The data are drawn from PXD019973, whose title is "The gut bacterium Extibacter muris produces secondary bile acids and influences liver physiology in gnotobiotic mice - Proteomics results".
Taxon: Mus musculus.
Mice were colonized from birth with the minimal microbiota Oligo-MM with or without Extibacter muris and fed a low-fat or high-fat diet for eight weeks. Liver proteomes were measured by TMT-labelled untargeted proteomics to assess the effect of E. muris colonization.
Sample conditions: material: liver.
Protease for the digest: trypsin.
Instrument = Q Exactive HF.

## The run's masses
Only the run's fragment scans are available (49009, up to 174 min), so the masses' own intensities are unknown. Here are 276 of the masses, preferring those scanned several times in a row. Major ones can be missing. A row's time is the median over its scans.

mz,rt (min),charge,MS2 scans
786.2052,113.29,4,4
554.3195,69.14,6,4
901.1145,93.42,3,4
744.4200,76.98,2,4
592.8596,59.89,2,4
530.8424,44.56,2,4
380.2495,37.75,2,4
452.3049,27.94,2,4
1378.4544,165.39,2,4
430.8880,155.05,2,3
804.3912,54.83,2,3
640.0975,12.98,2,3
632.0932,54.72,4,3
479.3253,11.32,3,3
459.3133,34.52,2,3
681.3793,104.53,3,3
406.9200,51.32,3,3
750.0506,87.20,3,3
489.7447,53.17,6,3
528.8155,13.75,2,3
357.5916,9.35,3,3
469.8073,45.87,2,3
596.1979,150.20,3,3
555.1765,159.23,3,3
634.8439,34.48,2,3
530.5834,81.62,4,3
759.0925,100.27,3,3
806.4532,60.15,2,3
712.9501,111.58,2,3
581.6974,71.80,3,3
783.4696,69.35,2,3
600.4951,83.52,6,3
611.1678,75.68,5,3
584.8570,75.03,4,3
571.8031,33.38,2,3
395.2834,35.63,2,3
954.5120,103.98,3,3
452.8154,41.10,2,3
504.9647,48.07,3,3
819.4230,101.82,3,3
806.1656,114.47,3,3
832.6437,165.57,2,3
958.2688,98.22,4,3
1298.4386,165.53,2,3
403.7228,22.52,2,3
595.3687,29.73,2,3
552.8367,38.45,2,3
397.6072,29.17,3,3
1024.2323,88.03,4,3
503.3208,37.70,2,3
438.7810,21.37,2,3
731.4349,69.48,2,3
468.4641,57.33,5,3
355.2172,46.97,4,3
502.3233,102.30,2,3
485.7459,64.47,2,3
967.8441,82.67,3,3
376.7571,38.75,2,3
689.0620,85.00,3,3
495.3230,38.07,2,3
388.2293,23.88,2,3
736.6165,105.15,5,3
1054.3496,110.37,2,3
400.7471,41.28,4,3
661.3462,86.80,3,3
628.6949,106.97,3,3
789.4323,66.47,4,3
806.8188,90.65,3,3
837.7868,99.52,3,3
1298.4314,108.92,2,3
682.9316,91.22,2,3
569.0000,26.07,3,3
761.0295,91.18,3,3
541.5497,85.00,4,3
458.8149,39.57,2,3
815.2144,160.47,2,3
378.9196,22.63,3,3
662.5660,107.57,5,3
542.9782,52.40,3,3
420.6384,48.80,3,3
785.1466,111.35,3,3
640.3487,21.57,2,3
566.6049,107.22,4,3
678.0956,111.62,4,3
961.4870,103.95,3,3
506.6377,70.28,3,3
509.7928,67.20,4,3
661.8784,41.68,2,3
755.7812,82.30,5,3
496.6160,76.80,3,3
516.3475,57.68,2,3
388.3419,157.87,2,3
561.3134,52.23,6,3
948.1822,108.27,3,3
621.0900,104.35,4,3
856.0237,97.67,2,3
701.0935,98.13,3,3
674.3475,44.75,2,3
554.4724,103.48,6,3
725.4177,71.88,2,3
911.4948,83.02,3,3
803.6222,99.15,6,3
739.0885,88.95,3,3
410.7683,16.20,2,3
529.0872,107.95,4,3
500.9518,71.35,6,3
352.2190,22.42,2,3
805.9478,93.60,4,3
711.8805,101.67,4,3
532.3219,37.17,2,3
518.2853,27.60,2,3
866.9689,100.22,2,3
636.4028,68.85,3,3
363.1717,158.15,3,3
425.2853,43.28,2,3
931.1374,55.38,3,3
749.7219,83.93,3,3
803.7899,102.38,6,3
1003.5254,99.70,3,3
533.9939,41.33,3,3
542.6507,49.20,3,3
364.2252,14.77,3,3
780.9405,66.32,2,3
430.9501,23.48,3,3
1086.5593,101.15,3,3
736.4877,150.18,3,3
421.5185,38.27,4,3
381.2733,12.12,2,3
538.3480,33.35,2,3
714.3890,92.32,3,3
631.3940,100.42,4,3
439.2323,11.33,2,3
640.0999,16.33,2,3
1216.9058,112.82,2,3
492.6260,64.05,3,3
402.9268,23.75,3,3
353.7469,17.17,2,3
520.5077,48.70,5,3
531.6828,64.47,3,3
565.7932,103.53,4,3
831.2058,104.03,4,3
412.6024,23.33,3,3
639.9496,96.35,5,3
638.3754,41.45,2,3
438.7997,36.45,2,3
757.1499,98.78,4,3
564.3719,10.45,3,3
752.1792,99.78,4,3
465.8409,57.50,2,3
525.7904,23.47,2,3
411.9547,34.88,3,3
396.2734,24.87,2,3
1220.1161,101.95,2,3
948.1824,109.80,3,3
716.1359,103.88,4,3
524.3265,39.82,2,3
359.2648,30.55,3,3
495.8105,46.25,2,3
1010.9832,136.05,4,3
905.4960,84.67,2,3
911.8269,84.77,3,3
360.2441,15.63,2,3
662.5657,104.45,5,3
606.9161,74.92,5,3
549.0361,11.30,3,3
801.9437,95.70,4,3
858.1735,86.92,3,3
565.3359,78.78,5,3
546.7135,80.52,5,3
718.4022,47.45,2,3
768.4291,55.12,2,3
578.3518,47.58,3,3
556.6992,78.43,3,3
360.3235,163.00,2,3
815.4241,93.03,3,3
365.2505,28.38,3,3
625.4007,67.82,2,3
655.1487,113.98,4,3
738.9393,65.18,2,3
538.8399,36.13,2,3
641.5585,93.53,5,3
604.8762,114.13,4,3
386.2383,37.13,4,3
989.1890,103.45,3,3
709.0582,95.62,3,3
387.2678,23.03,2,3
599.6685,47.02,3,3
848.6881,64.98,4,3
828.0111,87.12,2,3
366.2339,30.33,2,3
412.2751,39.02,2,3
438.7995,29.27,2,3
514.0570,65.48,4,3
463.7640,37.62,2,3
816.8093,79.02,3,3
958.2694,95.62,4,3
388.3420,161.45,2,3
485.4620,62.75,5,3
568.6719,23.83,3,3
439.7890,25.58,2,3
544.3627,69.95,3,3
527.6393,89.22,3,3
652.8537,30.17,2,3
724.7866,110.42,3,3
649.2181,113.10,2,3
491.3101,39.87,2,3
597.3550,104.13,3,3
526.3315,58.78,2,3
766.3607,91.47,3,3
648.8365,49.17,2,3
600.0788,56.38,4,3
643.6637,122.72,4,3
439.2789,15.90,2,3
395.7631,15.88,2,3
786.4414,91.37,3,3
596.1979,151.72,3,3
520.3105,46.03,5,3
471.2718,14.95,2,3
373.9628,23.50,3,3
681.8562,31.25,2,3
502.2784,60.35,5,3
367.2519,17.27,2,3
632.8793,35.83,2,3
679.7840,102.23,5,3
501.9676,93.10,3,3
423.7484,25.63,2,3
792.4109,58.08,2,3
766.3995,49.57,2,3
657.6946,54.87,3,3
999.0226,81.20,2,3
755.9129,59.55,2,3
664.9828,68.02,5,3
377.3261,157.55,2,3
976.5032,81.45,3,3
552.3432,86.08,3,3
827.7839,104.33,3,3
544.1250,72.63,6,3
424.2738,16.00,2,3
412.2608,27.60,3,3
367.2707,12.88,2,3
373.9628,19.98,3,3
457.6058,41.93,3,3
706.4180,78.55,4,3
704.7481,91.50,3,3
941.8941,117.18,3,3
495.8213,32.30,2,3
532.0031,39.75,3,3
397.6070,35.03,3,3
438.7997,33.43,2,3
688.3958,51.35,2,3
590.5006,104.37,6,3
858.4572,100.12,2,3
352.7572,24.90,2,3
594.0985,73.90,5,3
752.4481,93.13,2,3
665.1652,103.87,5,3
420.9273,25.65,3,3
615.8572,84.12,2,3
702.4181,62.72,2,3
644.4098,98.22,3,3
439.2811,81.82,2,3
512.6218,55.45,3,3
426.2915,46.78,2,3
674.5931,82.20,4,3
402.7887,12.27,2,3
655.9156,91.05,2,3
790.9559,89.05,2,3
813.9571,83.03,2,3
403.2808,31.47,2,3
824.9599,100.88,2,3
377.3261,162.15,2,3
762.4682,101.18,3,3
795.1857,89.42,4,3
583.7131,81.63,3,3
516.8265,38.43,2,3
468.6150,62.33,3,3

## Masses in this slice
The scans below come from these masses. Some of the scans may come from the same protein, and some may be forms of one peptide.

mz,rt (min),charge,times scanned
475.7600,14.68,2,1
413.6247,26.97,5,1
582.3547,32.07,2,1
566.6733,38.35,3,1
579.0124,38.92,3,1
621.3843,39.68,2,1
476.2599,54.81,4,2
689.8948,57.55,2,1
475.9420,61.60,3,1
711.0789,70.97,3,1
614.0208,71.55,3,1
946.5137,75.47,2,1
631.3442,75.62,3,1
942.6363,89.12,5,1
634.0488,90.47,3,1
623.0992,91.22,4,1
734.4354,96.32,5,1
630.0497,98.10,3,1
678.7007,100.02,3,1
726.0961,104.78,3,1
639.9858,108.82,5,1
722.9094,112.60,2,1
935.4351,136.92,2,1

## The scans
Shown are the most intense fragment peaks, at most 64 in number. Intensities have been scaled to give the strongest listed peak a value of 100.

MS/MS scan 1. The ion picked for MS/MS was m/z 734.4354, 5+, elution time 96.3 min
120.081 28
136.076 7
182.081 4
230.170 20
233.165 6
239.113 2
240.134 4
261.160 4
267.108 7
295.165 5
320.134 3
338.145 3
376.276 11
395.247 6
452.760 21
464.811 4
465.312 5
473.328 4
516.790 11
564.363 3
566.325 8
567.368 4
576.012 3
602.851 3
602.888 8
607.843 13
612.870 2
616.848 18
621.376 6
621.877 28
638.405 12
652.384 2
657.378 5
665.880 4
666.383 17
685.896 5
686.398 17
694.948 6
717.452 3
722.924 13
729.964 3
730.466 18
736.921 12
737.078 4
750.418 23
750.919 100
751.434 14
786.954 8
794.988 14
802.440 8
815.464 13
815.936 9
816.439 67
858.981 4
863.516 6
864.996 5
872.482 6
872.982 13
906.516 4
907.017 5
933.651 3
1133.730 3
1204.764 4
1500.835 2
Best match: (tmt)-SK(tmt)DDQVTVIGAGVTLHEALAAAESLK(tmt)K(tmt)
P(correct): 99%
From: Transketolase (Tkt, P40142)
Interpreted peaks:
120.081 28 ?
136.076 7 ?
182.081 4 ?
230.170 20 whole tag
233.165 6 ?
239.113 2 ?
240.134 4 ?
261.160 4 ?
267.108 7 ?
295.165 5 ?
320.134 3 int(HEA-H2O)
338.145 3 int(HEA)
376.276 11 y1+
395.247 6 b3++
452.760 21 b4++
464.811 4 ?
465.312 5 ?
473.328 4 ?
516.790 11 b5++
564.363 3 ?
566.325 8 b6++
567.368 4 y6++
576.012 3 y12+++
602.851 3 ?
602.888 8 y7++
607.843 13 b7-H2O++
612.870 2 ?
616.848 18 b7++
621.376 6 ?
621.877 28 ?
638.405 12 y8++
652.384 2 ?
657.378 5 b8-H2O++
665.880 4 ?
666.383 17 b8++
685.896 5 ?
686.398 17 ?
694.948 6 y9++
717.452 3 ?
722.924 13 b9++
729.964 3 ?
730.466 18 y10++
736.921 12 ?
737.078 4 b17+++
750.418 23 ?
750.919 100 ?
751.434 14 b10++
786.954 8 b11++
794.988 14 y11++
802.440 8 ?
815.464 13 b12++
815.936 9 ?
816.439 67 ?
858.981 4 ?
863.516 6 y12++
864.996 5 b13++
872.482 6 ?
872.982 13 ?
906.516 4 b14-H2O++
907.017 5 b14-NH3++
933.651 3 y4+
1133.730 3 y6+
1204.764 4 y7+
1500.835 2 ?

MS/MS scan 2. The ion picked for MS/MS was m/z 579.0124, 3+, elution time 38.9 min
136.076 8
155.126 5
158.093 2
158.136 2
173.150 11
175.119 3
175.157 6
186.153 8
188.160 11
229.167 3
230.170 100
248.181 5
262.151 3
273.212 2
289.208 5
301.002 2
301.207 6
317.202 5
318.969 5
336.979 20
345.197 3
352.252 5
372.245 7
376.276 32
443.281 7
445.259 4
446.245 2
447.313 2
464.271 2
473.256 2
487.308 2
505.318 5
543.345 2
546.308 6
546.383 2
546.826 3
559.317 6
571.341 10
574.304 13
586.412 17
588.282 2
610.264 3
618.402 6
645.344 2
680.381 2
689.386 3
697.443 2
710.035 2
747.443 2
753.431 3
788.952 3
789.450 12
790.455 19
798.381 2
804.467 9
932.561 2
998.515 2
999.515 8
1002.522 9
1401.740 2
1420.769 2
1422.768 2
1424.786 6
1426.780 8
Best match: (tmt)-SQEK(tmt)GELEK(tmt)
P(correct): 99%
From: Apoptotic chromatin condensation inducer in the nucleus (Acin1, Q9JIX8)
Interpreted peaks:
136.076 8 ?
155.126 5 ?
158.093 2 ?
158.136 2 ?
173.150 11 ?
175.119 3 ?
175.157 6 ?
186.153 8 ?
188.160 11 ?
229.167 3 ?
230.170 100 whole tag
248.181 5 ?
262.151 3 ?
273.212 2 ?
289.208 5 a1+
301.002 2 ?
301.207 6 ?
317.202 5 b1+
318.969 5 ?
336.979 20 ?
345.197 3 ?
352.252 5 ?
372.245 7 ?
376.276 32 y1+
443.281 7 ?
445.259 4 b2+
446.245 2 ?
447.313 2 ?
464.271 2 ?
473.256 2 ?
487.308 2 y2-H2O+
505.318 5 y2+
543.345 2 ?
546.308 6 a3+
546.383 2 ?
546.826 3 ?
559.317 6 b6++
571.341 10 ?
574.304 13 b3+
586.412 17 ?
588.282 2 ?
610.264 3 ?
618.402 6 y3+
645.344 2 ?
680.381 2 b8++
689.386 3 ?
697.443 2 ?
710.035 2 ?
747.443 2 y4+
753.431 3 ?
788.952 3 ?
789.450 12 ?
790.455 19 ?
798.381 2 ?
804.467 9 y5+
932.561 2 ?
998.515 2 ?
999.515 8 ?
1002.522 9 ?
1401.740 2 ?
1420.769 2 ?
1422.768 2 ?
1424.786 6 ?
1426.780 8 ?

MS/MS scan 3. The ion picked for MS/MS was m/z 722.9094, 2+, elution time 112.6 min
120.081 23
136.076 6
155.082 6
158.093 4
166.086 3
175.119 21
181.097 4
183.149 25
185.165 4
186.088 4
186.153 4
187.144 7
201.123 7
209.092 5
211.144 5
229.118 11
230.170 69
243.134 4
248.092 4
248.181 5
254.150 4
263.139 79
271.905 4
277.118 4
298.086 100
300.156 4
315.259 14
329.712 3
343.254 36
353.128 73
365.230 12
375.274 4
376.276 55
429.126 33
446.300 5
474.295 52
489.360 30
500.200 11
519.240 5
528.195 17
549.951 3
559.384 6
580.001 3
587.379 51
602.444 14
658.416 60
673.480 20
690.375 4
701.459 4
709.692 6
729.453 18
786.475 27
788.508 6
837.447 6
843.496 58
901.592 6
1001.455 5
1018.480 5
Best match: (tmt)-LMLAAGGPLEPF
P(correct): 99%
From: Sulfite oxidase, mitochondrial (Suox, Q8R086)
Interpreted peaks:
120.081 23 imm. F
136.076 6 ?
155.082 6 int(GP)
158.093 4 ?
166.086 3 y1+
175.119 21 ?
181.097 4 ?
183.149 25 int(PL-CO)
185.165 4 ?
186.088 4 int(AGG)
186.153 4 ?
187.144 7 ?
201.123 7 ?
209.092 5 ?
211.144 5 int(PL)
229.118 11 ?
230.170 69 whole tag
243.134 4 int(LE)
248.092 4 ?
248.181 5 ?
254.150 4 ?
263.139 79 y2+
271.905 4 ?
277.118 4 ?
298.086 100 ?
300.156 4 ?
315.259 14 a1+
329.712 3 ?
343.254 36 b1+
353.128 73 ?
365.230 12 ?
375.274 4 ?
376.276 55 ?
429.126 33 ?
446.300 5 a2+
474.295 52 b2+
489.360 30 ?
500.200 11 ?
519.240 5 ?
528.195 17 ?
549.951 3 ?
559.384 6 a3+
580.001 3 ?
587.379 51 b3+
602.444 14 ?
658.416 60 b4+
673.480 20 ?
690.375 4 ?
701.459 4 a5+
709.692 6 ?
729.453 18 b5+
786.475 27 b6+
788.508 6 ?
837.447 6 ?
843.496 58 b7+
901.592 6 ?
1001.455 5 ?
1018.480 5 ?

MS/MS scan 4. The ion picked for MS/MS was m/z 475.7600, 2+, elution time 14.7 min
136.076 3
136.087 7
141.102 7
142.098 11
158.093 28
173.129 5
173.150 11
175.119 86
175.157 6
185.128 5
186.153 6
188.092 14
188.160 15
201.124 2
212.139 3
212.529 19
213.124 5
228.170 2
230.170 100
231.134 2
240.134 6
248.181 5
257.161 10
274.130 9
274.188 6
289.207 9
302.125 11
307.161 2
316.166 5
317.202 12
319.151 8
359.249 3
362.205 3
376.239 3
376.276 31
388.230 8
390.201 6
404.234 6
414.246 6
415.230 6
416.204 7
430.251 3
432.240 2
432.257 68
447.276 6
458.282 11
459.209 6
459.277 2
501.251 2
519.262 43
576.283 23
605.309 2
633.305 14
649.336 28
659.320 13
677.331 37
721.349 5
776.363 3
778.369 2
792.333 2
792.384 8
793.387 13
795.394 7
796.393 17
Best match: (tmt)-SSDGTVR
P(correct): 99%
From: Magnesium-dependent phosphatase 1 (Mdp1, Q9D967)
Interpreted peaks:
136.076 3 ?
136.087 7 ?
141.102 7 ?
142.098 11 ?
158.093 28 y1-NH3+
173.129 5 int(TV-CO)
173.150 11 ?
175.119 86 y1+
175.157 6 ?
185.128 5 ?
186.153 6 ?
188.092 14 ?
188.160 15 ?
201.124 2 int(TV)
212.139 3 ?
212.529 19 ?
213.124 5 ?
228.170 2 ?
230.170 100 whole tag
231.134 2 ?
240.134 6 ?
248.181 5 ?
257.161 10 y2-NH3+
274.130 9 ?
274.188 6 y2+
289.207 9 a1+
302.125 11 ?
307.161 2 ?
316.166 5 ?
317.202 12 b1+
319.151 8 ?
359.249 3 ?
362.205 3 ?
376.239 3 a2+
376.276 31 ?
388.230 8 ?
390.201 6 ?
404.234 6 b2+
414.246 6 y4-H2O+
415.230 6 y4-NH3+
416.204 7 ?
430.251 3 ?
432.240 2 ?
432.257 68 y4+
447.276 6 ?
458.282 11 ?
459.209 6 ?
459.277 2 ?
501.251 2 b3-H2O+
519.262 43 b3+
576.283 23 b4+
605.309 2 ?
633.305 14 ?
649.336 28 a5+
659.320 13 b5-H2O+
677.331 37 b5+
721.349 5 ?
776.363 3 ?
778.369 2 ?
792.333 2 ?
792.384 8 ?
793.387 13 ?
795.394 7 ?
796.393 17 ?

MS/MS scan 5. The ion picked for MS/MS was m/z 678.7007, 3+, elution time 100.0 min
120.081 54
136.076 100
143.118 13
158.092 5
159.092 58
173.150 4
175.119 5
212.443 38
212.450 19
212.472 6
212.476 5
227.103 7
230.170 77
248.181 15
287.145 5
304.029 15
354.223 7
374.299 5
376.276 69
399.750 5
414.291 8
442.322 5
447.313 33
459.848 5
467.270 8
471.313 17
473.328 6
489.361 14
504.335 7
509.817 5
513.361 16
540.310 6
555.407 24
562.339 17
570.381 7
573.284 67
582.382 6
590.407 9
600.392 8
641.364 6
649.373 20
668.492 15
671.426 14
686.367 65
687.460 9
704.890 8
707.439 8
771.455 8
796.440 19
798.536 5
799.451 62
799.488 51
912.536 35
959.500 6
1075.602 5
Best match: (tmt)-NNDLILYYFSDAK(tmt)
P(correct): 99%
From: Long-chain-fatty-acid--CoA ligase 5 (Acsl5, Q8JZR0)
Interpreted peaks:
120.081 54 imm. F
136.076 100 imm. Y
143.118 13 ?
158.092 5 ?
159.092 58 ?
173.150 4 ?
175.119 5 ?
212.443 38 ?
212.450 19 ?
212.472 6 ?
212.476 5 ?
227.103 7 ?
230.170 77 whole tag
248.181 15 ?
287.145 5 ?
304.029 15 ?
354.223 7 ?
374.299 5 ?
376.276 69 y1+
399.750 5 ?
414.291 8 ?
442.322 5 ?
447.313 33 y2+
459.848 5 ?
467.270 8 ?
471.313 17 ?
473.328 6 ?
489.361 14 ?
504.335 7 ?
509.817 5 ?
513.361 16 ?
540.310 6 ?
555.407 24 ?
562.339 17 y3+
570.381 7 ?
573.284 67 b3+
582.382 6 ?
590.407 9 ?
600.392 8 ?
641.364 6 ?
649.373 20 y4+
668.492 15 ?
671.426 14 ?
686.367 65 b4+
687.460 9 ?
704.890 8 ?
707.439 8 ?
771.455 8 a5+
796.440 19 y5+
798.536 5 ?
799.451 62 b5+
799.488 51 ?
912.536 35 b6+
959.500 6 y6+
1075.602 5 b7+

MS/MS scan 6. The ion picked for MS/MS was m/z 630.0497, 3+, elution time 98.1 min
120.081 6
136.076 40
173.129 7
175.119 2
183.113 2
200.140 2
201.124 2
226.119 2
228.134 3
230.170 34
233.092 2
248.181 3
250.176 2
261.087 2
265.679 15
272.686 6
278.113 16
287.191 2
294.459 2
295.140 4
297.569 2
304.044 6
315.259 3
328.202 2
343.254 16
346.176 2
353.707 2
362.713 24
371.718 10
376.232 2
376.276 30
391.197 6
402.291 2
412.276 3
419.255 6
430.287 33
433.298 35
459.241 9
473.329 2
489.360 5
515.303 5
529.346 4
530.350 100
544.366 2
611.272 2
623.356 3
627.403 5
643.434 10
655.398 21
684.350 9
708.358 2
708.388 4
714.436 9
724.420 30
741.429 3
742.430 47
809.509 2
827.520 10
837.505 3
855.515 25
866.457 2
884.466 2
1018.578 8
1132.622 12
Best match: (tmt)-LSPQSIYNLLPGK(tmt)
P(correct): 99%
From: Pregnancy zone protein (Pzp, Q61838)
Interpreted peaks:
120.081 6 ?
136.076 40 imm. Y
173.129 7 int(SI-CO)
175.119 2 ?
183.113 2 int(SI-H2O)
200.140 2 int(NL-CO)
201.124 2 int(SI)
226.119 2 int(PQ)
228.134 3 int(NL)
230.170 34 whole tag
233.092 2 ?
248.181 3 ?
250.176 2 ?
261.087 2 ?
265.679 15 y3++
272.686 6 ?
278.113 16 int(YN)
287.191 2 ?
294.459 2 ?
295.140 4 ?
297.569 2 ?
304.044 6 ?
315.259 3 a1+
328.202 2 ?
343.254 16 b1+
346.176 2 ?
353.707 2 ?
362.713 24 ?
371.718 10 ?
376.232 2 ?
376.276 30 y1+
391.197 6 int(IYN)
402.291 2 a2+
412.276 3 b2-H2O+
419.255 6 ?
430.287 33 b2+
433.298 35 y2+
459.241 9 ?
473.329 2 ?
489.360 5 ?
515.303 5 ?
529.346 4 ?
530.350 100 y3+
544.366 2 ?
611.272 2 ?
623.356 3 ?
627.403 5 a4+
643.434 10 y4+
655.398 21 b4+
684.350 9 ?
708.358 2 ?
708.388 4 ?
714.436 9 a5+
724.420 30 b5-H2O+
741.429 3 ?
742.430 47 b5+
809.509 2 ?
827.520 10 a6+
837.505 3 b6-H2O+
855.515 25 b6+
866.457 2 ?
884.466 2 ?
1018.578 8 b7+
1132.622 12 b8+

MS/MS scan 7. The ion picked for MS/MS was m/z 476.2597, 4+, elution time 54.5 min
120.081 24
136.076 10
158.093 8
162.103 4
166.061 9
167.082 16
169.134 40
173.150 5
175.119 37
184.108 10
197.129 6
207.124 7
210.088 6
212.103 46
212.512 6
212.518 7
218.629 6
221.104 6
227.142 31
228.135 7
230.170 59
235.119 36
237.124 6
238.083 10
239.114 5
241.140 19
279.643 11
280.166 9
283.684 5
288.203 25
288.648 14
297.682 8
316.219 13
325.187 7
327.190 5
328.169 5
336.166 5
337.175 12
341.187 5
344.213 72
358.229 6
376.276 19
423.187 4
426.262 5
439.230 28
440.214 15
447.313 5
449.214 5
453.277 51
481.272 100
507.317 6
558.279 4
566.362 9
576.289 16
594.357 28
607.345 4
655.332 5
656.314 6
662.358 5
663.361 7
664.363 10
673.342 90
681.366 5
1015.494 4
Best match: (tmt)-NHLPVPNLDPHTYR
P(correct): 99%
From: Sulfite oxidase, mitochondrial (Suox, Q8R086)
Interpreted peaks:
120.081 24 ?
136.076 10 imm. Y
158.093 8 y1-NH3+
162.103 4 ?
166.061 9 ?
167.082 16 ?
169.134 40 int(PV-CO)
173.150 5 ?
175.119 37 y1+
184.108 10 int(PN-CO)
197.129 6 int(PV)
207.124 7 int(PH-CO)
210.088 6 ?
212.103 46 int(PN)
212.512 6 ?
212.518 7 ?
218.629 6 ?
221.104 6 int(HT-H2O)
227.142 31 ?
228.135 7 int(NL)
230.170 59 whole tag
235.119 36 int(PH)
237.124 6 ?
238.083 10 ?
239.114 5 int(HT)
241.140 19 b2++
279.643 11 y4-H2O++
280.166 9 ?
283.684 5 ?
288.203 25 ?
288.648 14 y4++
297.682 8 b3++
316.219 13 a1+
325.187 7 int(PNL)
327.190 5 ?
328.169 5 y5-H2O++
336.166 5 int(PHT)
337.175 12 y5++
341.187 5 ?
344.213 72 b1+
358.229 6 ?
376.276 19 ?
423.187 4 ?
426.262 5 ?
439.230 28 y3+
440.214 15 int(PNLD)
447.313 5 ?
449.214 5 ?
453.277 51 a2+
481.272 100 b2+
507.317 6 ?
558.279 4 y4-H2O+
566.362 9 a3+
576.289 16 y4+
594.357 28 b3+
607.345 4 ?
655.332 5 y5-H2O+
656.314 6 y5-NH3+
662.358 5 ?
663.361 7 ?
664.363 10 ?
673.342 90 y5+
681.366 5 ?
1015.494 4 y8+

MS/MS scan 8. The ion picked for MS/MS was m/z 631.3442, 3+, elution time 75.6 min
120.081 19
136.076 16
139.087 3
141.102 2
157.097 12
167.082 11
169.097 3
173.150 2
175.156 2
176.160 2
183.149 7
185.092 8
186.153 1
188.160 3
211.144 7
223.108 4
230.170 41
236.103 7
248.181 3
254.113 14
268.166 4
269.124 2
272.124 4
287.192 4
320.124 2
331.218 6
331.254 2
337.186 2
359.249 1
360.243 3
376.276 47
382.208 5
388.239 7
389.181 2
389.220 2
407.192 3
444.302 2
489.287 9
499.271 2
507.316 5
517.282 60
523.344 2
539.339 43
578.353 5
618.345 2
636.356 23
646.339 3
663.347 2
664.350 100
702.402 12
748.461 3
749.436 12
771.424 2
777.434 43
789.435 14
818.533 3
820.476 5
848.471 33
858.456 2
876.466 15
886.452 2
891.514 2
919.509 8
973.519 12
Best match: (tmt)-GTEFLAAPSSYYK(tmt)
P(correct): 99%
From: 4-hydroxyphenylpyruvate dioxygenase (Hpd, P49429)
Interpreted peaks:
120.081 19 imm. F
136.076 16 imm. Y
139.087 3 ?
141.102 2 int(AP-CO)
157.097 12 int(PS-CO)
167.082 11 int(PS-H2O)
169.097 3 int(AP)
173.150 2 ?
175.156 2 ?
176.160 2 ?
183.149 7 ?
185.092 8 int(PS)
186.153 1 ?
188.160 3 ?
211.144 7 ?
223.108 4 ?
230.170 41 whole tag
236.103 7 ?
248.181 3 ?
254.113 14 int(PSS-H2O)
268.166 4 ?
269.124 2 ?
272.124 4 int(PSS)
287.192 4 b1+
320.124 2 ?
331.218 6 ?
331.254 2 ?
337.186 2 ?
359.249 1 y1-NH3+
360.243 3 a2+
376.276 47 y1+
382.208 5 ?
388.239 7 b2+
389.181 2 ?
389.220 2 ?
407.192 3 ?
444.302 2 ?
489.287 9 a3+
499.271 2 b3-H2O+
507.316 5 ?
517.282 60 b3+
523.344 2 ?
539.339 43 y2+
578.353 5 ?
618.345 2 ?
636.356 23 a4+
646.339 3 b4-H2O+
663.347 2 ?
664.350 100 b4+
702.402 12 y3+
748.461 3 ?
749.436 12 a5+
771.424 2 y4-H2O+
777.434 43 b5+
789.435 14 y4+
818.533 3 ?
820.476 5 a6+
848.471 33 b6+
858.456 2 y5-H2O+
876.466 15 y5+
886.452 2 ?
891.514 2 a7+
919.509 8 b7+
973.519 12 y6+

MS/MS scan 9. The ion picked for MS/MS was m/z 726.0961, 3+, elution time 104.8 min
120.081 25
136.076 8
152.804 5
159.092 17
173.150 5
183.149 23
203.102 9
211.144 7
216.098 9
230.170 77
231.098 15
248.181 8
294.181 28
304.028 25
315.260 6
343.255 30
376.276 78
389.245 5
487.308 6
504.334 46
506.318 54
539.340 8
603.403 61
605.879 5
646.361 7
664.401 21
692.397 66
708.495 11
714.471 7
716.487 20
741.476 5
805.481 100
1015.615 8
Best match: (tmt)-IYWLPLTESQIVQK(tmt)
P(correct): 99%
From: Apoptotic chromatin condensation inducer in the nucleus (Acin1, Q9JIX8)
Interpreted peaks:
120.081 25 ?
136.076 8 imm. Y
152.804 5 ?
159.092 17 imm. W
173.150 5 ?
183.149 23 int(LP-CO)
203.102 9 int(TE-CO)
211.144 7 int(LP)
216.098 9 int(SQ)
230.170 77 whole tag
231.098 15 int(TE)
248.181 8 ?
294.181 28 ?
304.028 25 ?
315.260 6 a1+
343.255 30 b1+
376.276 78 y1+
389.245 5 ?
487.308 6 y2-NH3+
504.334 46 y2+
506.318 54 b2+
539.340 8 ?
603.403 61 y3+
605.879 5 ?
646.361 7 ?
664.401 21 a3+
692.397 66 b3+
708.495 11 ?
714.471 7 ?
716.487 20 y4+
741.476 5 ?
805.481 100 b4+
1015.615 8 b6+

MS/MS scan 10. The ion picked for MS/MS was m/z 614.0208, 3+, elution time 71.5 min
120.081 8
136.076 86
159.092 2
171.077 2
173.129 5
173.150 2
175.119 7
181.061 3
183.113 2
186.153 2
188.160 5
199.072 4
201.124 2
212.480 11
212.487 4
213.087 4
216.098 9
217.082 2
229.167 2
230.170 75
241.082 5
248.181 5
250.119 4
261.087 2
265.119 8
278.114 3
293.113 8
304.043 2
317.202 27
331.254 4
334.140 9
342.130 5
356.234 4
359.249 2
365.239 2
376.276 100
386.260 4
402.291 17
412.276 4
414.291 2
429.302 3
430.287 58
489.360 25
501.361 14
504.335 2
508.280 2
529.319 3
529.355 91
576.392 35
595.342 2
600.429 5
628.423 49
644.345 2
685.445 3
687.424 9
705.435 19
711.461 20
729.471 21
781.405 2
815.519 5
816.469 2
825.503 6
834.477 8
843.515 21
Best match: (tmt)-SIVVTNYEESIK(tmt)
P(correct): 99%
From: 4-hydroxyphenylpyruvate dioxygenase (Hpd, P49429)
Interpreted peaks:
120.081 8 ?
136.076 86 imm. Y
159.092 2 ?
171.077 2 ?
173.129 5 int(VT-CO)
173.150 2 ?
175.119 7 ?
181.061 3 ?
183.113 2 int(VT-H2O)
186.153 2 ?
188.160 5 ?
199.072 4 int(ES-H2O)
201.124 2 int(VT)
212.480 11 ?
212.487 4 ?
213.087 4 ?
216.098 9 int(TN)
217.082 2 int(ES)
229.167 2 ?
230.170 75 whole tag
241.082 5 ?
248.181 5 ?
250.119 4 int(NY-CO)
261.087 2 ?
265.119 8 int(YE-CO)
278.114 3 int(NY)
293.113 8 int(YE)
304.043 2 ?
317.202 27 b1+
331.254 4 ?
334.140 9 ?
342.130 5 ?
356.234 4 ?
359.249 2 y1-NH3+
365.239 2 ?
376.276 100 y1+
386.260 4 ?
402.291 17 a2+
412.276 4 b2-H2O+
414.291 2 ?
429.302 3 ?
430.287 58 b2+
489.360 25 y2+
501.361 14 a3+
504.335 2 ?
508.280 2 ?
529.319 3 ?
529.355 91 b3+
576.392 35 y3+
595.342 2 ?
600.429 5 a4+
628.423 49 b4+
644.345 2 ?
685.445 3 ?
687.424 9 y4-H2O+
705.435 19 y4+
711.461 20 b5-H2O+
729.471 21 b5+
781.405 2 ?
815.519 5 a6+
816.469 2 y5-H2O+
825.503 6 b6-H2O+
834.477 8 y5+
843.515 21 b6+

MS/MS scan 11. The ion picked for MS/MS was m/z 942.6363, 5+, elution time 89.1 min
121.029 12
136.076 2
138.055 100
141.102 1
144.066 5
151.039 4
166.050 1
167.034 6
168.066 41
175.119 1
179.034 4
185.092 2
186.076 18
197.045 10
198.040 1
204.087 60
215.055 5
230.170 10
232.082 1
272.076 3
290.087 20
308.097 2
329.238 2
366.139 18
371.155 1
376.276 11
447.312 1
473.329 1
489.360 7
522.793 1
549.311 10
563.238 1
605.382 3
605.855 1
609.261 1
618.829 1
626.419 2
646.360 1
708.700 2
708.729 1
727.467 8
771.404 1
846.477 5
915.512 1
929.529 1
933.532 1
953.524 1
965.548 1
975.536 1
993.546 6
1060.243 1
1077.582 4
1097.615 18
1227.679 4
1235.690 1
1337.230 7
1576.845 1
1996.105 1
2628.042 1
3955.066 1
Best match: (tmt)-VN(HexNAc4Hex5NeuGc2)LSFPSAQSLPASDTHLK(tmt) at M+2
P(correct): 90%
From: Pregnancy zone protein (Pzp, Q61838)
Interpreted peaks:
121.029 12 ?
136.076 2 ?
138.055 100 HexNAc fragment
141.102 1 ?
144.066 5 HexNAc fragment
151.039 4 ?
166.050 1 ?
167.034 6 ?
168.066 41 HexNAc-2H2O
175.119 1 ?
179.034 4 ?
185.092 2 int(PS)
186.076 18 HexNAc-H2O
197.045 10 ?
198.040 1 ?
204.087 60 HexNAc
215.055 5 ?
230.170 10 whole tag
232.082 1 ?
272.076 3 ?
290.087 20 NeuGc-H2O
308.097 2 NeuGc
329.238 2 b1+
366.139 18 HexHexNAc
371.155 1 int(PASD)
376.276 11 y1+
447.312 1 ?
473.329 1 ?
489.360 7 y2+
522.793 1 ?
549.311 10 y8++
563.238 1 ?
605.382 3 ?
605.855 1 y9++
609.261 1 int(PASDTH)
618.829 1 ?
626.419 2 y3+
646.360 1 ?
708.700 2 ?
708.729 1 ?
727.467 8 y4+
771.404 1 ?
846.477 5 ?
915.512 1 ?
929.529 1 y6+
933.532 1 ?
953.524 1 ?
965.548 1 ?
975.536 1 ?
993.546 6 ?
1060.243 1 ?
1077.582 4 ?
1097.615 18 y8+
1227.679 4 ?
1235.690 1 Y0++
1337.230 7 Y1++
1576.845 1 ?
1996.105 1 ?
2628.042 1 ?
3955.066 1 ?

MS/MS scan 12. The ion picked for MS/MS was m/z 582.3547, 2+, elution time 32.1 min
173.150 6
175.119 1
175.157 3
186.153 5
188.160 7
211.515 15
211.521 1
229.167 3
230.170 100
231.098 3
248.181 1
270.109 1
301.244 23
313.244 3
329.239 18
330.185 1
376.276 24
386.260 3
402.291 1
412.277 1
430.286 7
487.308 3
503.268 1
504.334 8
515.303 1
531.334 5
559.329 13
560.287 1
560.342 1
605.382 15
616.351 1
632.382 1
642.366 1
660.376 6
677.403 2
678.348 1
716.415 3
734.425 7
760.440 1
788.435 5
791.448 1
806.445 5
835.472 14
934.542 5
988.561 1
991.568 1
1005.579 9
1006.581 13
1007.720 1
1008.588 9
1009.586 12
Best match: (tmt)-VTGN(deam)VSK(tmt)
P(correct): 55%
From: Replication factor C subunit 1 (Rfc1, P35601), if the peptide is right
Interpreted peaks:
173.150 6 ?
175.119 1 ?
175.157 3 ?
186.153 5 ?
188.160 7 ?
211.515 15 ?
211.521 1 ?
229.167 3 ?
230.170 100 whole tag
231.098 3 ?
248.181 1 ?
270.109 1 ?
301.244 23 a1+
313.244 3 ?
329.239 18 b1+
330.185 1 ?
376.276 24 y1+
386.260 3 ?
402.291 1 a2+
412.277 1 b2-H2O+
430.286 7 b2+
487.308 3 b3+
503.268 1 ?
504.334 8 ?
515.303 1 ?
531.334 5 ?
559.329 13 ?
560.287 1 ?
560.342 1 ?
605.382 15 ?
616.351 1 ?
632.382 1 ?
642.366 1 ?
660.376 6 y4-NH3+
677.403 2 y4+
678.348 1 ?
716.415 3 y5-H2O+
734.425 7 y5+
760.440 1 a6+
788.435 5 b6+
791.448 1 ?
806.445 5 ?
835.472 14 y6+
934.542 5 ?
988.561 1 ?
991.568 1 ?
1005.579 9 ?
1006.581 13 ?
1007.720 1 ?
1008.588 9 ?
1009.586 12 ?

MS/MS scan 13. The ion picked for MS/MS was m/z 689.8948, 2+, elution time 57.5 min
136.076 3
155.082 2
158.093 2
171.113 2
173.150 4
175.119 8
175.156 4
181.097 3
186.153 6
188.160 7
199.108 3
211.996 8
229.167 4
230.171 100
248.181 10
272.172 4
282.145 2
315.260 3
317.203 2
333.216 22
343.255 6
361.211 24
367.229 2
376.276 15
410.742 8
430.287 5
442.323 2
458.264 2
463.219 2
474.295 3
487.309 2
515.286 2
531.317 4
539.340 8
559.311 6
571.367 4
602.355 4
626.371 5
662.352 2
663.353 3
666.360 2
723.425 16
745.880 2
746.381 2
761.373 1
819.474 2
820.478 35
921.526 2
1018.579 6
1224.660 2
Best match: (tmt)-MPTPPSYK(tmt)
P(correct): 99%
From: Transketolase (Tkt, P40142)
Interpreted peaks:
136.076 3 imm. Y
155.082 2 ?
158.093 2 ?
171.113 2 int(PT-CO)
173.150 4 ?
175.119 8 ?
175.156 4 ?
181.097 3 int(PT-H2O)
186.153 6 ?
188.160 7 ?
199.108 3 int(PT)
211.996 8 ?
229.167 4 ?
230.171 100 whole tag
248.181 10 ?
272.172 4 ?
282.145 2 int(PPS)
315.260 3 ?
317.203 2 ?
333.216 22 a1+
343.255 6 ?
361.211 24 b1+
367.229 2 ?
376.276 15 y1+
410.742 8 y5++
430.287 5 ?
442.323 2 ?
458.264 2 b2+
463.219 2 ?
474.295 3 ?
487.309 2 ?
515.286 2 ?
531.317 4 a3+
539.340 8 y2+
559.311 6 b3+
571.367 4 ?
602.355 4 ?
626.371 5 y3+
662.352 2 ?
663.353 3 ?
666.360 2 ?
723.425 16 y4+
745.880 2 ?
746.381 2 ?
761.373 1 ?
819.474 2 ?
820.478 35 y5+
921.526 2 y6+
1018.579 6 y7+
1224.660 2 ?

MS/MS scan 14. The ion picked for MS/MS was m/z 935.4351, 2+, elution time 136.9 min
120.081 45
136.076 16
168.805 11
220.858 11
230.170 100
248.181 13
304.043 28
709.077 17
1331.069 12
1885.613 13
Best match: unknown

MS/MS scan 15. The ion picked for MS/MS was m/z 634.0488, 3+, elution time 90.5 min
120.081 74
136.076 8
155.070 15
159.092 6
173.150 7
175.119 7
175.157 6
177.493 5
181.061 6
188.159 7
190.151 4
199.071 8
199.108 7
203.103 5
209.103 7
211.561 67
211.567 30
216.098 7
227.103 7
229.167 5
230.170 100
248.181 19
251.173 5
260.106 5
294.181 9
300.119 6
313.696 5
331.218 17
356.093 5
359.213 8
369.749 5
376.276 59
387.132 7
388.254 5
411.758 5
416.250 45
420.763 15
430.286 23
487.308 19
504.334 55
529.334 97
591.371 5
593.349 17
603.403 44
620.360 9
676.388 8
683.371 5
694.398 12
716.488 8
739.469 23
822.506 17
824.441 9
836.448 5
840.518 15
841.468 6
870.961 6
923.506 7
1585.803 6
Relative to scan 9, the neutral mass is about 276.14 Da lighter. Shared peaks include that scan's y1+, y2+, y3+ and y4+. Moved by the same mass: scan 9's b3+ to 416.250 (b1+ here), b4+ to 529.334 (b2+ here), b6+ to 739.469 (b4+ here).
Best match: (tmt)-WLPLTESQIVQK(tmt)
P(correct): 99%
From: Apoptotic chromatin condensation inducer in the nucleus (Acin1, Q9JIX8)
Interpreted peaks:
120.081 74 ?
136.076 8 ?
155.070 15 ?
159.092 6 imm. W
173.150 7 ?
175.119 7 ?
175.157 6 ?
177.493 5 ?
181.061 6 ?
188.159 7 ?
190.151 4 ?
199.071 8 ?
199.108 7 ?
203.103 5 ?
209.103 7 ?
211.561 67 ?
211.567 30 ?
216.098 7 ?
227.103 7 ?
229.167 5 ?
230.170 100 whole tag
248.181 19 ?
251.173 5 ?
260.106 5 ?
294.181 9 ?
300.119 6 ?
313.696 5 ?
331.218 17 ?
356.093 5 ?
359.213 8 ?
369.749 5 ?
376.276 59 y1+
387.132 7 ?
388.254 5 a1+
411.758 5 ?
416.250 45 b1+
420.763 15 ?
430.286 23 ?
487.308 19 y2-NH3+
504.334 55 y2+
529.334 97 b2+
591.371 5 ?
593.349 17 ?
603.403 44 y3+
620.360 9 ?
676.388 8 ?
683.371 5 ?
694.398 12 ?
716.488 8 y4+
739.469 23 b4+
822.506 17 b5-H2O+
824.441 9 ?
836.448 5 ?
840.518 15 b5+
841.468 6 ?
870.961 6 ?
923.506 7 ?
1585.803 6 ?

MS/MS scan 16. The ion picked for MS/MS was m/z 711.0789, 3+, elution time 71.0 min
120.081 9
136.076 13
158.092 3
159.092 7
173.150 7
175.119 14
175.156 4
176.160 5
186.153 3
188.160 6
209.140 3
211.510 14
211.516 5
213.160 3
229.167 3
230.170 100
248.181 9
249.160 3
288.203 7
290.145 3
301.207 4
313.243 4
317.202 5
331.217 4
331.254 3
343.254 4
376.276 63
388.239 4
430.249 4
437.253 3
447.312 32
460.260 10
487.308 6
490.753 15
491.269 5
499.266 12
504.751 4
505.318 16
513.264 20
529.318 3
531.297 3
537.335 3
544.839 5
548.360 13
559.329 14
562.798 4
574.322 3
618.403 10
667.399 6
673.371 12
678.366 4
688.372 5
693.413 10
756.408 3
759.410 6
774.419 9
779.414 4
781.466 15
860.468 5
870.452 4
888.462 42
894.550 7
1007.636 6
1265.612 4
Best match: (tmt)-TEVNTNHVLIYIEK(tmt)
P(correct): 99%
From: Pregnancy zone protein (Pzp, Q61838)
Interpreted peaks:
120.081 9 ?
136.076 13 imm. Y
158.092 3 ?
159.092 7 ?
173.150 7 ?
175.119 14 ?
175.156 4 ?
176.160 5 ?
186.153 3 ?
188.160 6 ?
209.140 3 ?
211.510 14 ?
211.516 5 ?
213.160 3 int(VL)
229.167 3 ?
230.170 100 whole tag
248.181 9 ?
249.160 3 ?
288.203 7 ?
290.145 3 ?
301.207 4 ?
313.243 4 ?
317.202 5 ?
331.217 4 b1+
331.254 3 ?
343.254 4 ?
376.276 63 y1+
388.239 4 ?
430.249 4 ?
437.253 3 ?
447.312 32 ?
460.260 10 b2+
487.308 6 y2-H2O+
490.753 15 ?
491.269 5 ?
499.266 12 ?
504.751 4 b7-NH3++
505.318 16 y2+
513.264 20 b7++
529.318 3 ?
531.297 3 ?
537.335 3 ?
544.839 5 ?
548.360 13 ?
559.329 14 b3+
562.798 4 b8++
574.322 3 ?
618.403 10 y3+
667.399 6 ?
673.371 12 b4+
678.366 4 ?
688.372 5 ?
693.413 10 ?
756.408 3 b5-H2O+
759.410 6 ?
774.419 9 b5+
779.414 4 ?
781.466 15 y4+
860.468 5 a6+
870.452 4 b6-H2O+
888.462 42 b6+
894.550 7 y5+
1007.636 6 y6+
1265.612 4 ?

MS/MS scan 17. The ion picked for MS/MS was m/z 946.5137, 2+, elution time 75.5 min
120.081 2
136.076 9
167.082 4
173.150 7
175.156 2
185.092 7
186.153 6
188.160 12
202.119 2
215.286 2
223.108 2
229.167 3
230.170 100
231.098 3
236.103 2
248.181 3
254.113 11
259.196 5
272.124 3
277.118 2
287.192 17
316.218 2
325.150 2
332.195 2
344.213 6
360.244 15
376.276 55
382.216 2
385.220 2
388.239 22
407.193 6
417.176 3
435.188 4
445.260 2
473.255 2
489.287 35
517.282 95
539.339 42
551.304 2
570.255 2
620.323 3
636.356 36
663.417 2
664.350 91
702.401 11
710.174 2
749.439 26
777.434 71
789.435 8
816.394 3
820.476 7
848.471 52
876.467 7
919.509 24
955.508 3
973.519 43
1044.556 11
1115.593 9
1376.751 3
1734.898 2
The same neutral mass as scan 8, at another charge and at about the same time. Recurring here: that scan's b6+, b7+, y1+, y2+, y3+, y4+, y5+ and y6+.
Best match: (tmt)-GTEFLAAPSSYYK(tmt)
P(correct): 99%
From: 4-hydroxyphenylpyruvate dioxygenase (Hpd, P49429)
Interpreted peaks:
120.081 2 imm. F
136.076 9 imm. Y
167.082 4 int(PS-H2O)
173.150 7 ?
175.156 2 ?
185.092 7 int(PS)
186.153 6 ?
188.160 12 ?
202.119 2 ?
215.286 2 ?
223.108 2 ?
229.167 3 ?
230.170 100 whole tag
231.098 3 int(TE)
236.103 2 ?
248.181 3 ?
254.113 11 int(PSS-H2O)
259.196 5 a1+
272.124 3 int(PSS)
277.118 2 int(EF)
287.192 17 b1+
316.218 2 ?
325.150 2 ?
332.195 2 int(FLA)
344.213 6 ?
360.244 15 a2+
376.276 55 y1+
382.216 2 ?
385.220 2 ?
388.239 22 b2+
407.193 6 ?
417.176 3 ?
435.188 4 int(PSSY)
445.260 2 ?
473.255 2 ?
489.287 35 a3+
517.282 95 b3+
539.339 42 y2+
551.304 2 ?
570.255 2 ?
620.323 3 ?
636.356 36 a4+
663.417 2 ?
664.350 91 b4+
702.401 11 y3+
710.174 2 ?
749.439 26 a5+
777.434 71 b5+
789.435 8 y4+
816.394 3 ?
820.476 7 a6+
848.471 52 b6+
876.467 7 y5+
919.509 24 b7+
955.508 3 y6-H2O+
973.519 43 y6+
1044.556 11 y7+
1115.593 9 y8+
1376.751 3 ?
1734.898 2 ?

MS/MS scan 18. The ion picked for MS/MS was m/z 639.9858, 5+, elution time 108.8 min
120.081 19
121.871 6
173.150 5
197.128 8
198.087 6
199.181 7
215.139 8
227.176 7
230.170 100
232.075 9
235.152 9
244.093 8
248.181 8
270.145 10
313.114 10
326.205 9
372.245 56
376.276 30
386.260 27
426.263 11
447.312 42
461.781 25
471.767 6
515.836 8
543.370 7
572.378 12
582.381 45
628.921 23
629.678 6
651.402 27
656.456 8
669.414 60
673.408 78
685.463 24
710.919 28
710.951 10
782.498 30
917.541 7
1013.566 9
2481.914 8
Best match: (tmt)-AAPLSLC(cam)ALTAVDQSVLLLK(tmt)PEAK(tmt)
P(correct): 99%
From: Pregnancy zone protein (Pzp, Q61838)
Interpreted peaks:
120.081 19 ?
121.871 6 ?
173.150 5 ?
197.128 8 int(LT-H2O)
198.087 6 ?
199.181 7 int(LL-CO)
215.139 8 int(LT)
227.176 7 int(LL)
230.170 100 whole tag
232.075 9 int(C(cam)A)
235.152 9 ?
244.093 8 int(DQ)
248.181 8 ?
270.145 10 ?
313.114 10 ?
326.205 9 ?
372.245 56 b2+
376.276 30 y1+
386.260 27 ?
426.263 11 ?
447.312 42 y2+
461.781 25 ?
471.767 6 ?
515.836 8 y5++
543.370 7 ?
572.378 12 y6++
582.381 45 b4+
628.921 23 y7++
629.678 6 ?
651.402 27 b5-H2O+
656.456 8 ?
669.414 60 b5+
673.408 78 y4+
685.463 24 y8++
710.919 28 ?
710.951 10 ?
782.498 30 b6+
917.541 7 ?
1013.566 9 b8+
2481.914 8 ?

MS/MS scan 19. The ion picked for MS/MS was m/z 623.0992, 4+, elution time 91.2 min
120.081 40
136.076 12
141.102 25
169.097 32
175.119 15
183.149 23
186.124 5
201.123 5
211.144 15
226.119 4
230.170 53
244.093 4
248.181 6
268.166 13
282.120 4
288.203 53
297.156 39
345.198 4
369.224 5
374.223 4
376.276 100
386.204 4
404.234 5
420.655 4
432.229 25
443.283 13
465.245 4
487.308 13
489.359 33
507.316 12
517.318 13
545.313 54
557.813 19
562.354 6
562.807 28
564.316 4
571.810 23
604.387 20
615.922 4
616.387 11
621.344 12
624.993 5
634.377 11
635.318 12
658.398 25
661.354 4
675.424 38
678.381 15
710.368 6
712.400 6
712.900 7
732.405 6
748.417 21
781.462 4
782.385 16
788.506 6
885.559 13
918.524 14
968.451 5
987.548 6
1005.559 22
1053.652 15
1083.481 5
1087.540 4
Best match: (tmt)-GSIFNLGSHVLSLEQGNMK(tmt)
P(correct): 90%
From: Pregnancy zone protein (Pzp, Q61838)
Interpreted peaks:
120.081 40 imm. F
136.076 12 ?
141.102 25 ?
169.097 32 ?
175.119 15 ?
183.149 23 ?
186.124 5 ?
201.123 5 ?
211.144 15 ?
226.119 4 ?
230.170 53 whole tag
244.093 4 ?
248.181 6 ?
268.166 13 ?
282.120 4 int(GSH)
288.203 53 ?
297.156 39 ?
345.198 4 ?
369.224 5 ?
374.223 4 b2+
376.276 100 y1+
386.204 4 ?
404.234 5 ?
420.655 4 ?
432.229 25 ?
443.283 13 ?
465.245 4 ?
487.308 13 b3+
489.359 33 ?
507.316 12 y2+
517.318 13 ?
545.313 54 ?
557.813 19 ?
562.354 6 ?
562.807 28 b9-H2O++
564.316 4 ?
571.810 23 b9++
604.387 20 ?
615.922 4 ?
616.387 11 ?
621.344 12 b10++
624.993 5 ?
634.377 11 b4+
635.318 12 ?
658.398 25 ?
661.354 4 y4-NH3+
675.424 38 ?
678.381 15 y4+
710.368 6 ?
712.400 6 b12-H2O++
712.900 7 b12-H2O++ isotope
732.405 6 ?
748.417 21 b5+
781.462 4 ?
782.385 16 ?
788.506 6 ?
885.559 13 ?
918.524 14 b7+
968.451 5 ?
987.548 6 b8-H2O+
1005.559 22 b8+
1053.652 15 ?
1083.481 5 ?
1087.540 4 ?
Probable second peptide in the scan: (tmt)-DSLLQDGEFTMDLR/3 at m/z 623.65, with 175.119 y1+; 288.203 y2+; 432.229 b2+; 545.313 b3+; 635.318 y5+; 658.398 b4+; 782.385 y6+; 968.451 y8+; 1083.481 y9+; 1087.540 b8+

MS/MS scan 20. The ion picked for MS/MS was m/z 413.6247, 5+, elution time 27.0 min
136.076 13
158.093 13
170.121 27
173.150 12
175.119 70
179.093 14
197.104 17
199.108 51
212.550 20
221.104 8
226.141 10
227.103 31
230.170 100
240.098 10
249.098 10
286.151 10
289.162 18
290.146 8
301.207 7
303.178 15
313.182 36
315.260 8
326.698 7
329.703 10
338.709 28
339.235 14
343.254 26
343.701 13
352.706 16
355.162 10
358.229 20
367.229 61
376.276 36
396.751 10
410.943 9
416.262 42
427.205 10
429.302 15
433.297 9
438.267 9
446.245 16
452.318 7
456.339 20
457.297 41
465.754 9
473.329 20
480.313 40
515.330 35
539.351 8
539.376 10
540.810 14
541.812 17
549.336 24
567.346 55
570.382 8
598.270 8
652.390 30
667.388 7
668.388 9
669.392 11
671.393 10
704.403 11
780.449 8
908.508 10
Best match: (tmt)-HLSHPEPEQQHVIQR
P(correct): 99%
From: Apoptotic chromatin condensation inducer in the nucleus (Acin1, Q9JIX8)
Interpreted peaks:
136.076 13 ?
158.093 13 y1-NH3+
170.121 27 ?
173.150 12 ?
175.119 70 y1+
179.093 14 ?
197.104 17 ?
199.108 51 int(PE-CO)
212.550 20 ?
221.104 8 ?
226.141 10 ?
227.103 31 int(PE)
230.170 100 whole tag
240.098 10 ?
249.098 10 ?
286.151 10 y2-NH3+
289.162 18 ?
290.146 8 ?
301.207 7 ?
303.178 15 y2+
313.182 36 ?
315.260 8 ?
326.698 7 y5++
329.703 10 ?
338.709 28 ?
339.235 14 a1+
343.254 26 ?
343.701 13 b4-H2O++
352.706 16 b4++
355.162 10 int(PEQ)
358.229 20 ?
367.229 61 b1+
376.276 36 ?
396.751 10 ?
410.943 9 ?
416.262 42 y3+
427.205 10 ?
429.302 15 ?
433.297 9 ?
438.267 9 ?
446.245 16 y7-NH3++
452.318 7 a2+
456.339 20 ?
457.297 41 ?
465.754 9 b6++
473.329 20 ?
480.313 40 b2+
515.330 35 y4+
539.351 8 a3+
539.376 10 ?
540.810 14 ?
541.812 17 ?
549.336 24 b3-H2O+
567.346 55 b3+
570.382 8 ?
598.270 8 ?
652.390 30 y5+
667.388 7 ?
668.388 9 ?
669.392 11 ?
671.393 10 ?
704.403 11 b4+
780.449 8 y6+
908.508 10 y7+

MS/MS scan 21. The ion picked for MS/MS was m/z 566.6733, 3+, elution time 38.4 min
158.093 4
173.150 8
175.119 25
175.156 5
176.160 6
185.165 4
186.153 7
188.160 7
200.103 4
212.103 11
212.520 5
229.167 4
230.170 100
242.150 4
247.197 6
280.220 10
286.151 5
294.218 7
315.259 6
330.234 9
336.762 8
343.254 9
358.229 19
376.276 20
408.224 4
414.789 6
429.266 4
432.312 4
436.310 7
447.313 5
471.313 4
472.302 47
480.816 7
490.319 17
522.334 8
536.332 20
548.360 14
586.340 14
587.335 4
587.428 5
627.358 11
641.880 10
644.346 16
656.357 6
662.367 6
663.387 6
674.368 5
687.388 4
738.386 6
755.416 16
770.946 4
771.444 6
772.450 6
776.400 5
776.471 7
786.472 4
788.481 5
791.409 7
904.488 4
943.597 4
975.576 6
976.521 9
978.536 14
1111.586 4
Best match: (tmt)-K(tmt)LQDQPNIQR
P(correct): 99%
From: Pregnancy zone protein (Pzp, Q61838)
Interpreted peaks:
158.093 4 y1-NH3+
173.150 8 ?
175.119 25 y1+
175.156 5 ?
176.160 6 ?
185.165 4 ?
186.153 7 ?
188.160 7 ?
200.103 4 ?
212.103 11 ?
212.520 5 ?
229.167 4 ?
230.170 100 whole tag
242.150 4 ?
247.197 6 ?
280.220 10 ?
286.151 5 y2-NH3+
294.218 7 b1++
315.259 6 ?
330.234 9 ?
336.762 8 ?
343.254 9 ?
358.229 19 ?
376.276 20 ?
408.224 4 ?
414.789 6 b3++
429.266 4 ?
432.312 4 ?
436.310 7 ?
447.313 5 ?
471.313 4 ?
472.302 47 b4++
480.816 7 ?
490.319 17 ?
522.334 8 ?
536.332 20 b5++
548.360 14 ?
586.340 14 ?
587.335 4 ?
587.428 5 b1+
627.358 11 y5+
641.880 10 b7++
644.346 16 ?
656.357 6 ?
662.367 6 ?
663.387 6 ?
674.368 5 ?
687.388 4 ?
738.386 6 y6-NH3+
755.416 16 y6+
770.946 4 ?
771.444 6 ?
772.450 6 ?
776.400 5 ?
776.471 7 ?
786.472 4 ?
788.481 5 ?
791.409 7 ?
904.488 4 ?
943.597 4 b4+
975.576 6 ?
976.521 9 ?
978.536 14 ?
1111.586 4 y9+

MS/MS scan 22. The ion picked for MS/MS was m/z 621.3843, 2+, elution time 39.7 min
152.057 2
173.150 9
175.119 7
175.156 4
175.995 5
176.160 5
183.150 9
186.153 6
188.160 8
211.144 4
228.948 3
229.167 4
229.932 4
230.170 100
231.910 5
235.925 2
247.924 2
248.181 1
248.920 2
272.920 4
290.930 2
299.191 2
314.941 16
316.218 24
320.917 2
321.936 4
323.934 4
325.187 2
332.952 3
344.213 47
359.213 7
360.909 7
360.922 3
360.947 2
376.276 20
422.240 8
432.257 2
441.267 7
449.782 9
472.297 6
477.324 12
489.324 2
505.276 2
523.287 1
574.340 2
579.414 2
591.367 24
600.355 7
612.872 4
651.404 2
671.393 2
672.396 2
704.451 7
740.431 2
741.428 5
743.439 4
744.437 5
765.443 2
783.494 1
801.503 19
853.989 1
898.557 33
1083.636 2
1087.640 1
Best match: (tmt)-NPPINTK(tmt)
P(correct): 99%
From: Actin-related protein 2/3 complex subunit 5 (Arpc5, Q9CPW4)
Interpreted peaks:
152.057 2 ?
173.150 9 ?
175.119 7 ?
175.156 4 ?
175.995 5 ?
176.160 5 ?
183.150 9 int(PI-CO)
186.153 6 ?
188.160 8 ?
211.144 4 int(PI)
228.948 3 ?
229.167 4 ?
229.932 4 ?
230.170 100 whole tag
231.910 5 ?
235.925 2 ?
247.924 2 ?
248.181 1 ?
248.920 2 ?
272.920 4 ?
290.930 2 ?
299.191 2 ?
314.941 16 ?
316.218 24 a1+
320.917 2 ?
321.936 4 ?
323.934 4 ?
325.187 2 int(PIN)
332.952 3 ?
344.213 47 b1+
359.213 7 ?
360.909 7 ?
360.922 3 ?
360.947 2 ?
376.276 20 y1+
422.240 8 int(PPIN)
432.257 2 ?
441.267 7 b2+
449.782 9 y6++
472.297 6 ?
477.324 12 y2+
489.324 2 ?
505.276 2 ?
523.287 1 int(PPINT)
574.340 2 y3-NH3+
579.414 2 ?
591.367 24 y3+
600.355 7 ?
612.872 4 parent-NH3++
651.404 2 b4+
671.393 2 ?
672.396 2 ?
704.451 7 y4+
740.431 2 ?
741.428 5 ?
743.439 4 ?
744.437 5 ?
765.443 2 b5+
783.494 1 y5-H2O+
801.503 19 y5+
853.989 1 ?
898.557 33 y6+
1083.636 2 ?
1087.640 1 ?

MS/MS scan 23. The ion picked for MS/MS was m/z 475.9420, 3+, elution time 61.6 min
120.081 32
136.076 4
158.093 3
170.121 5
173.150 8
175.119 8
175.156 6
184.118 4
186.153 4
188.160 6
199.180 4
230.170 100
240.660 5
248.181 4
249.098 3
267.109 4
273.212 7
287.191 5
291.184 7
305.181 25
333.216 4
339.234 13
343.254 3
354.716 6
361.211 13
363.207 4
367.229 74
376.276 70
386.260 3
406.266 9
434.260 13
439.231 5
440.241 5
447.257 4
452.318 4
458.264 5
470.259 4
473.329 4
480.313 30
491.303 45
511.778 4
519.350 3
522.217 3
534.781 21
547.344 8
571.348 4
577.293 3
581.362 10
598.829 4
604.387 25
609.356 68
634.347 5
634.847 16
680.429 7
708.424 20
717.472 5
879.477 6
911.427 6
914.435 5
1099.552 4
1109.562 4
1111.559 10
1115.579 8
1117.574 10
Best match: (tmt)-FGLM(ox)QLDK(tmt)
P(correct): 90%
From: Lysozyme g-like protein 2 (Lyg2, Q3V1I0)
Interpreted peaks:
120.081 32 imm. F
136.076 4 ?
158.093 3 ?
170.121 5 ?
173.150 8 ?
175.119 8 ?
175.156 6 ?
184.118 4 ?
186.153 4 ?
188.160 6 ?
199.180 4 ?
230.170 100 whole tag
240.660 5 ?
248.181 4 ?
249.098 3 ?
267.109 4 ?
273.212 7 ?
287.191 5 ?
291.184 7 ?
305.181 25 ?
333.216 4 ?
339.234 13 ?
343.254 3 ?
354.716 6 ?
361.211 13 ?
363.207 4 ?
367.229 74 ?
376.276 70 y1+
386.260 3 ?
406.266 9 a2+
434.260 13 b2+
439.231 5 ?
440.241 5 y5++
447.257 4 ?
452.318 4 ?
458.264 5 ?
470.259 4 ?
473.329 4 ?
480.313 30 ?
491.303 45 y2+
511.778 4 ?
519.350 3 a3+
522.217 3 ?
534.781 21 ?
547.344 8 b3+
571.348 4 ?
577.293 3 ?
581.362 10 ?
598.829 4 ?
604.387 25 y3+
609.356 68 ?
634.347 5 ?
634.847 16 ?
680.429 7 ?
708.424 20 ?
717.472 5 ?
879.477 6 y5+
911.427 6 ?
914.435 5 ?
1099.552 4 ?
1109.562 4 ?
1111.559 10 ?
1115.579 8 ?
1117.574 10 ?

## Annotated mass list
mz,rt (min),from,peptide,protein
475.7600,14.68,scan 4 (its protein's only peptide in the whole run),(tmt)-SSDGTVR,Mdp1 (rests on one peptide)
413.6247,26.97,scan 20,(tmt)-HLSHPEPEQQHVIQR,Acin1
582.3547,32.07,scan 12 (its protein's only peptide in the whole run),(tmt)-VTGN(deam)VSK(tmt) (uncertain),"Rfc1, if the peptide is right (rests on one peptide)"
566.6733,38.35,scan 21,(tmt)-K(tmt)LQDQPNIQR,Pzp
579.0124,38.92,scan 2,(tmt)-SQEK(tmt)GELEK(tmt),Acin1
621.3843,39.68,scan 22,(tmt)-NPPINTK(tmt),Arpc5
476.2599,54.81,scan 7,(tmt)-NHLPVPNLDPHTYR,Suox
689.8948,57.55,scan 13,(tmt)-MPTPPSYK(tmt),Tkt
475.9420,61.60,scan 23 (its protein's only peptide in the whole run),(tmt)-FGLM(ox)QLDK(tmt),Lyg2 (rests on one peptide)
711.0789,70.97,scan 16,(tmt)-TEVNTNHVLIYIEK(tmt),Pzp
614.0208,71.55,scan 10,(tmt)-SIVVTNYEESIK(tmt),Hpd
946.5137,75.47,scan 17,(tmt)-GTEFLAAPSSYYK(tmt),Hpd
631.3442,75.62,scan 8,(tmt)-GTEFLAAPSSYYK(tmt),Hpd
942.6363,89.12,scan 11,(tmt)-VN(HexNAc4Hex5NeuGc2)LSFPSAQSLPASDTHLK(tmt) at M+2,Pzp
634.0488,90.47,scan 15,(tmt)-WLPLTESQIVQK(tmt),Acin1
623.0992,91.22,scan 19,(tmt)-GSIFNLGSHVLSLEQGNMK(tmt),Pzp
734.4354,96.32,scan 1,(tmt)-SK(tmt)DDQVTVIGAGVTLHEALAAAESLK(tmt)K(tmt),Tkt
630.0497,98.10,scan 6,(tmt)-LSPQSIYNLLPGK(tmt),Pzp
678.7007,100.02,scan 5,(tmt)-NNDLILYYFSDAK(tmt),Acsl5
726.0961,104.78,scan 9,(tmt)-IYWLPLTESQIVQK(tmt),Acin1
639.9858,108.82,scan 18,(tmt)-AAPLSLC(cam)ALTAVDQSVLLLK(tmt)PEAK(tmt),Pzp
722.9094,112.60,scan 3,(tmt)-LMLAAGGPLEPF,Suox
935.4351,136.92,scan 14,unassigned,-

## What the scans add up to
- Scans 1 and 13: 2 peptides of Transketolase (Tkt, P40142). These scans cover residues 303-310 and 498-524 of its 623 residues.
- Scans 2, 9, 15 and 20: 4 peptides of Apoptotic chromatin condensation inducer in the nucleus (Acin1, Q9JIX8). These scans cover residues 332-340, 708-722 and 1223-1236 of its 1338 residues.
- Scans 3 and 7: 2 peptides of Sulfite oxidase, mitochondrial (Suox, Q8R086). These scans cover residues 126-137 and 219-232 of its 546 residues.
- Scans 6, 11, 16, 18, 19 and 21: 6 peptides of Pregnancy zone protein (Pzp, Q61838). These scans cover residues 502-520, 567-585, 588-624 and 1417-1440 of its 1495 residues.
- Scans 8, 10 and 17: 2 peptides of 4-hydroxyphenylpyruvate dioxygenase (Hpd, P49429). These scans cover residues 226-237 and 285-297 of its 393 residues.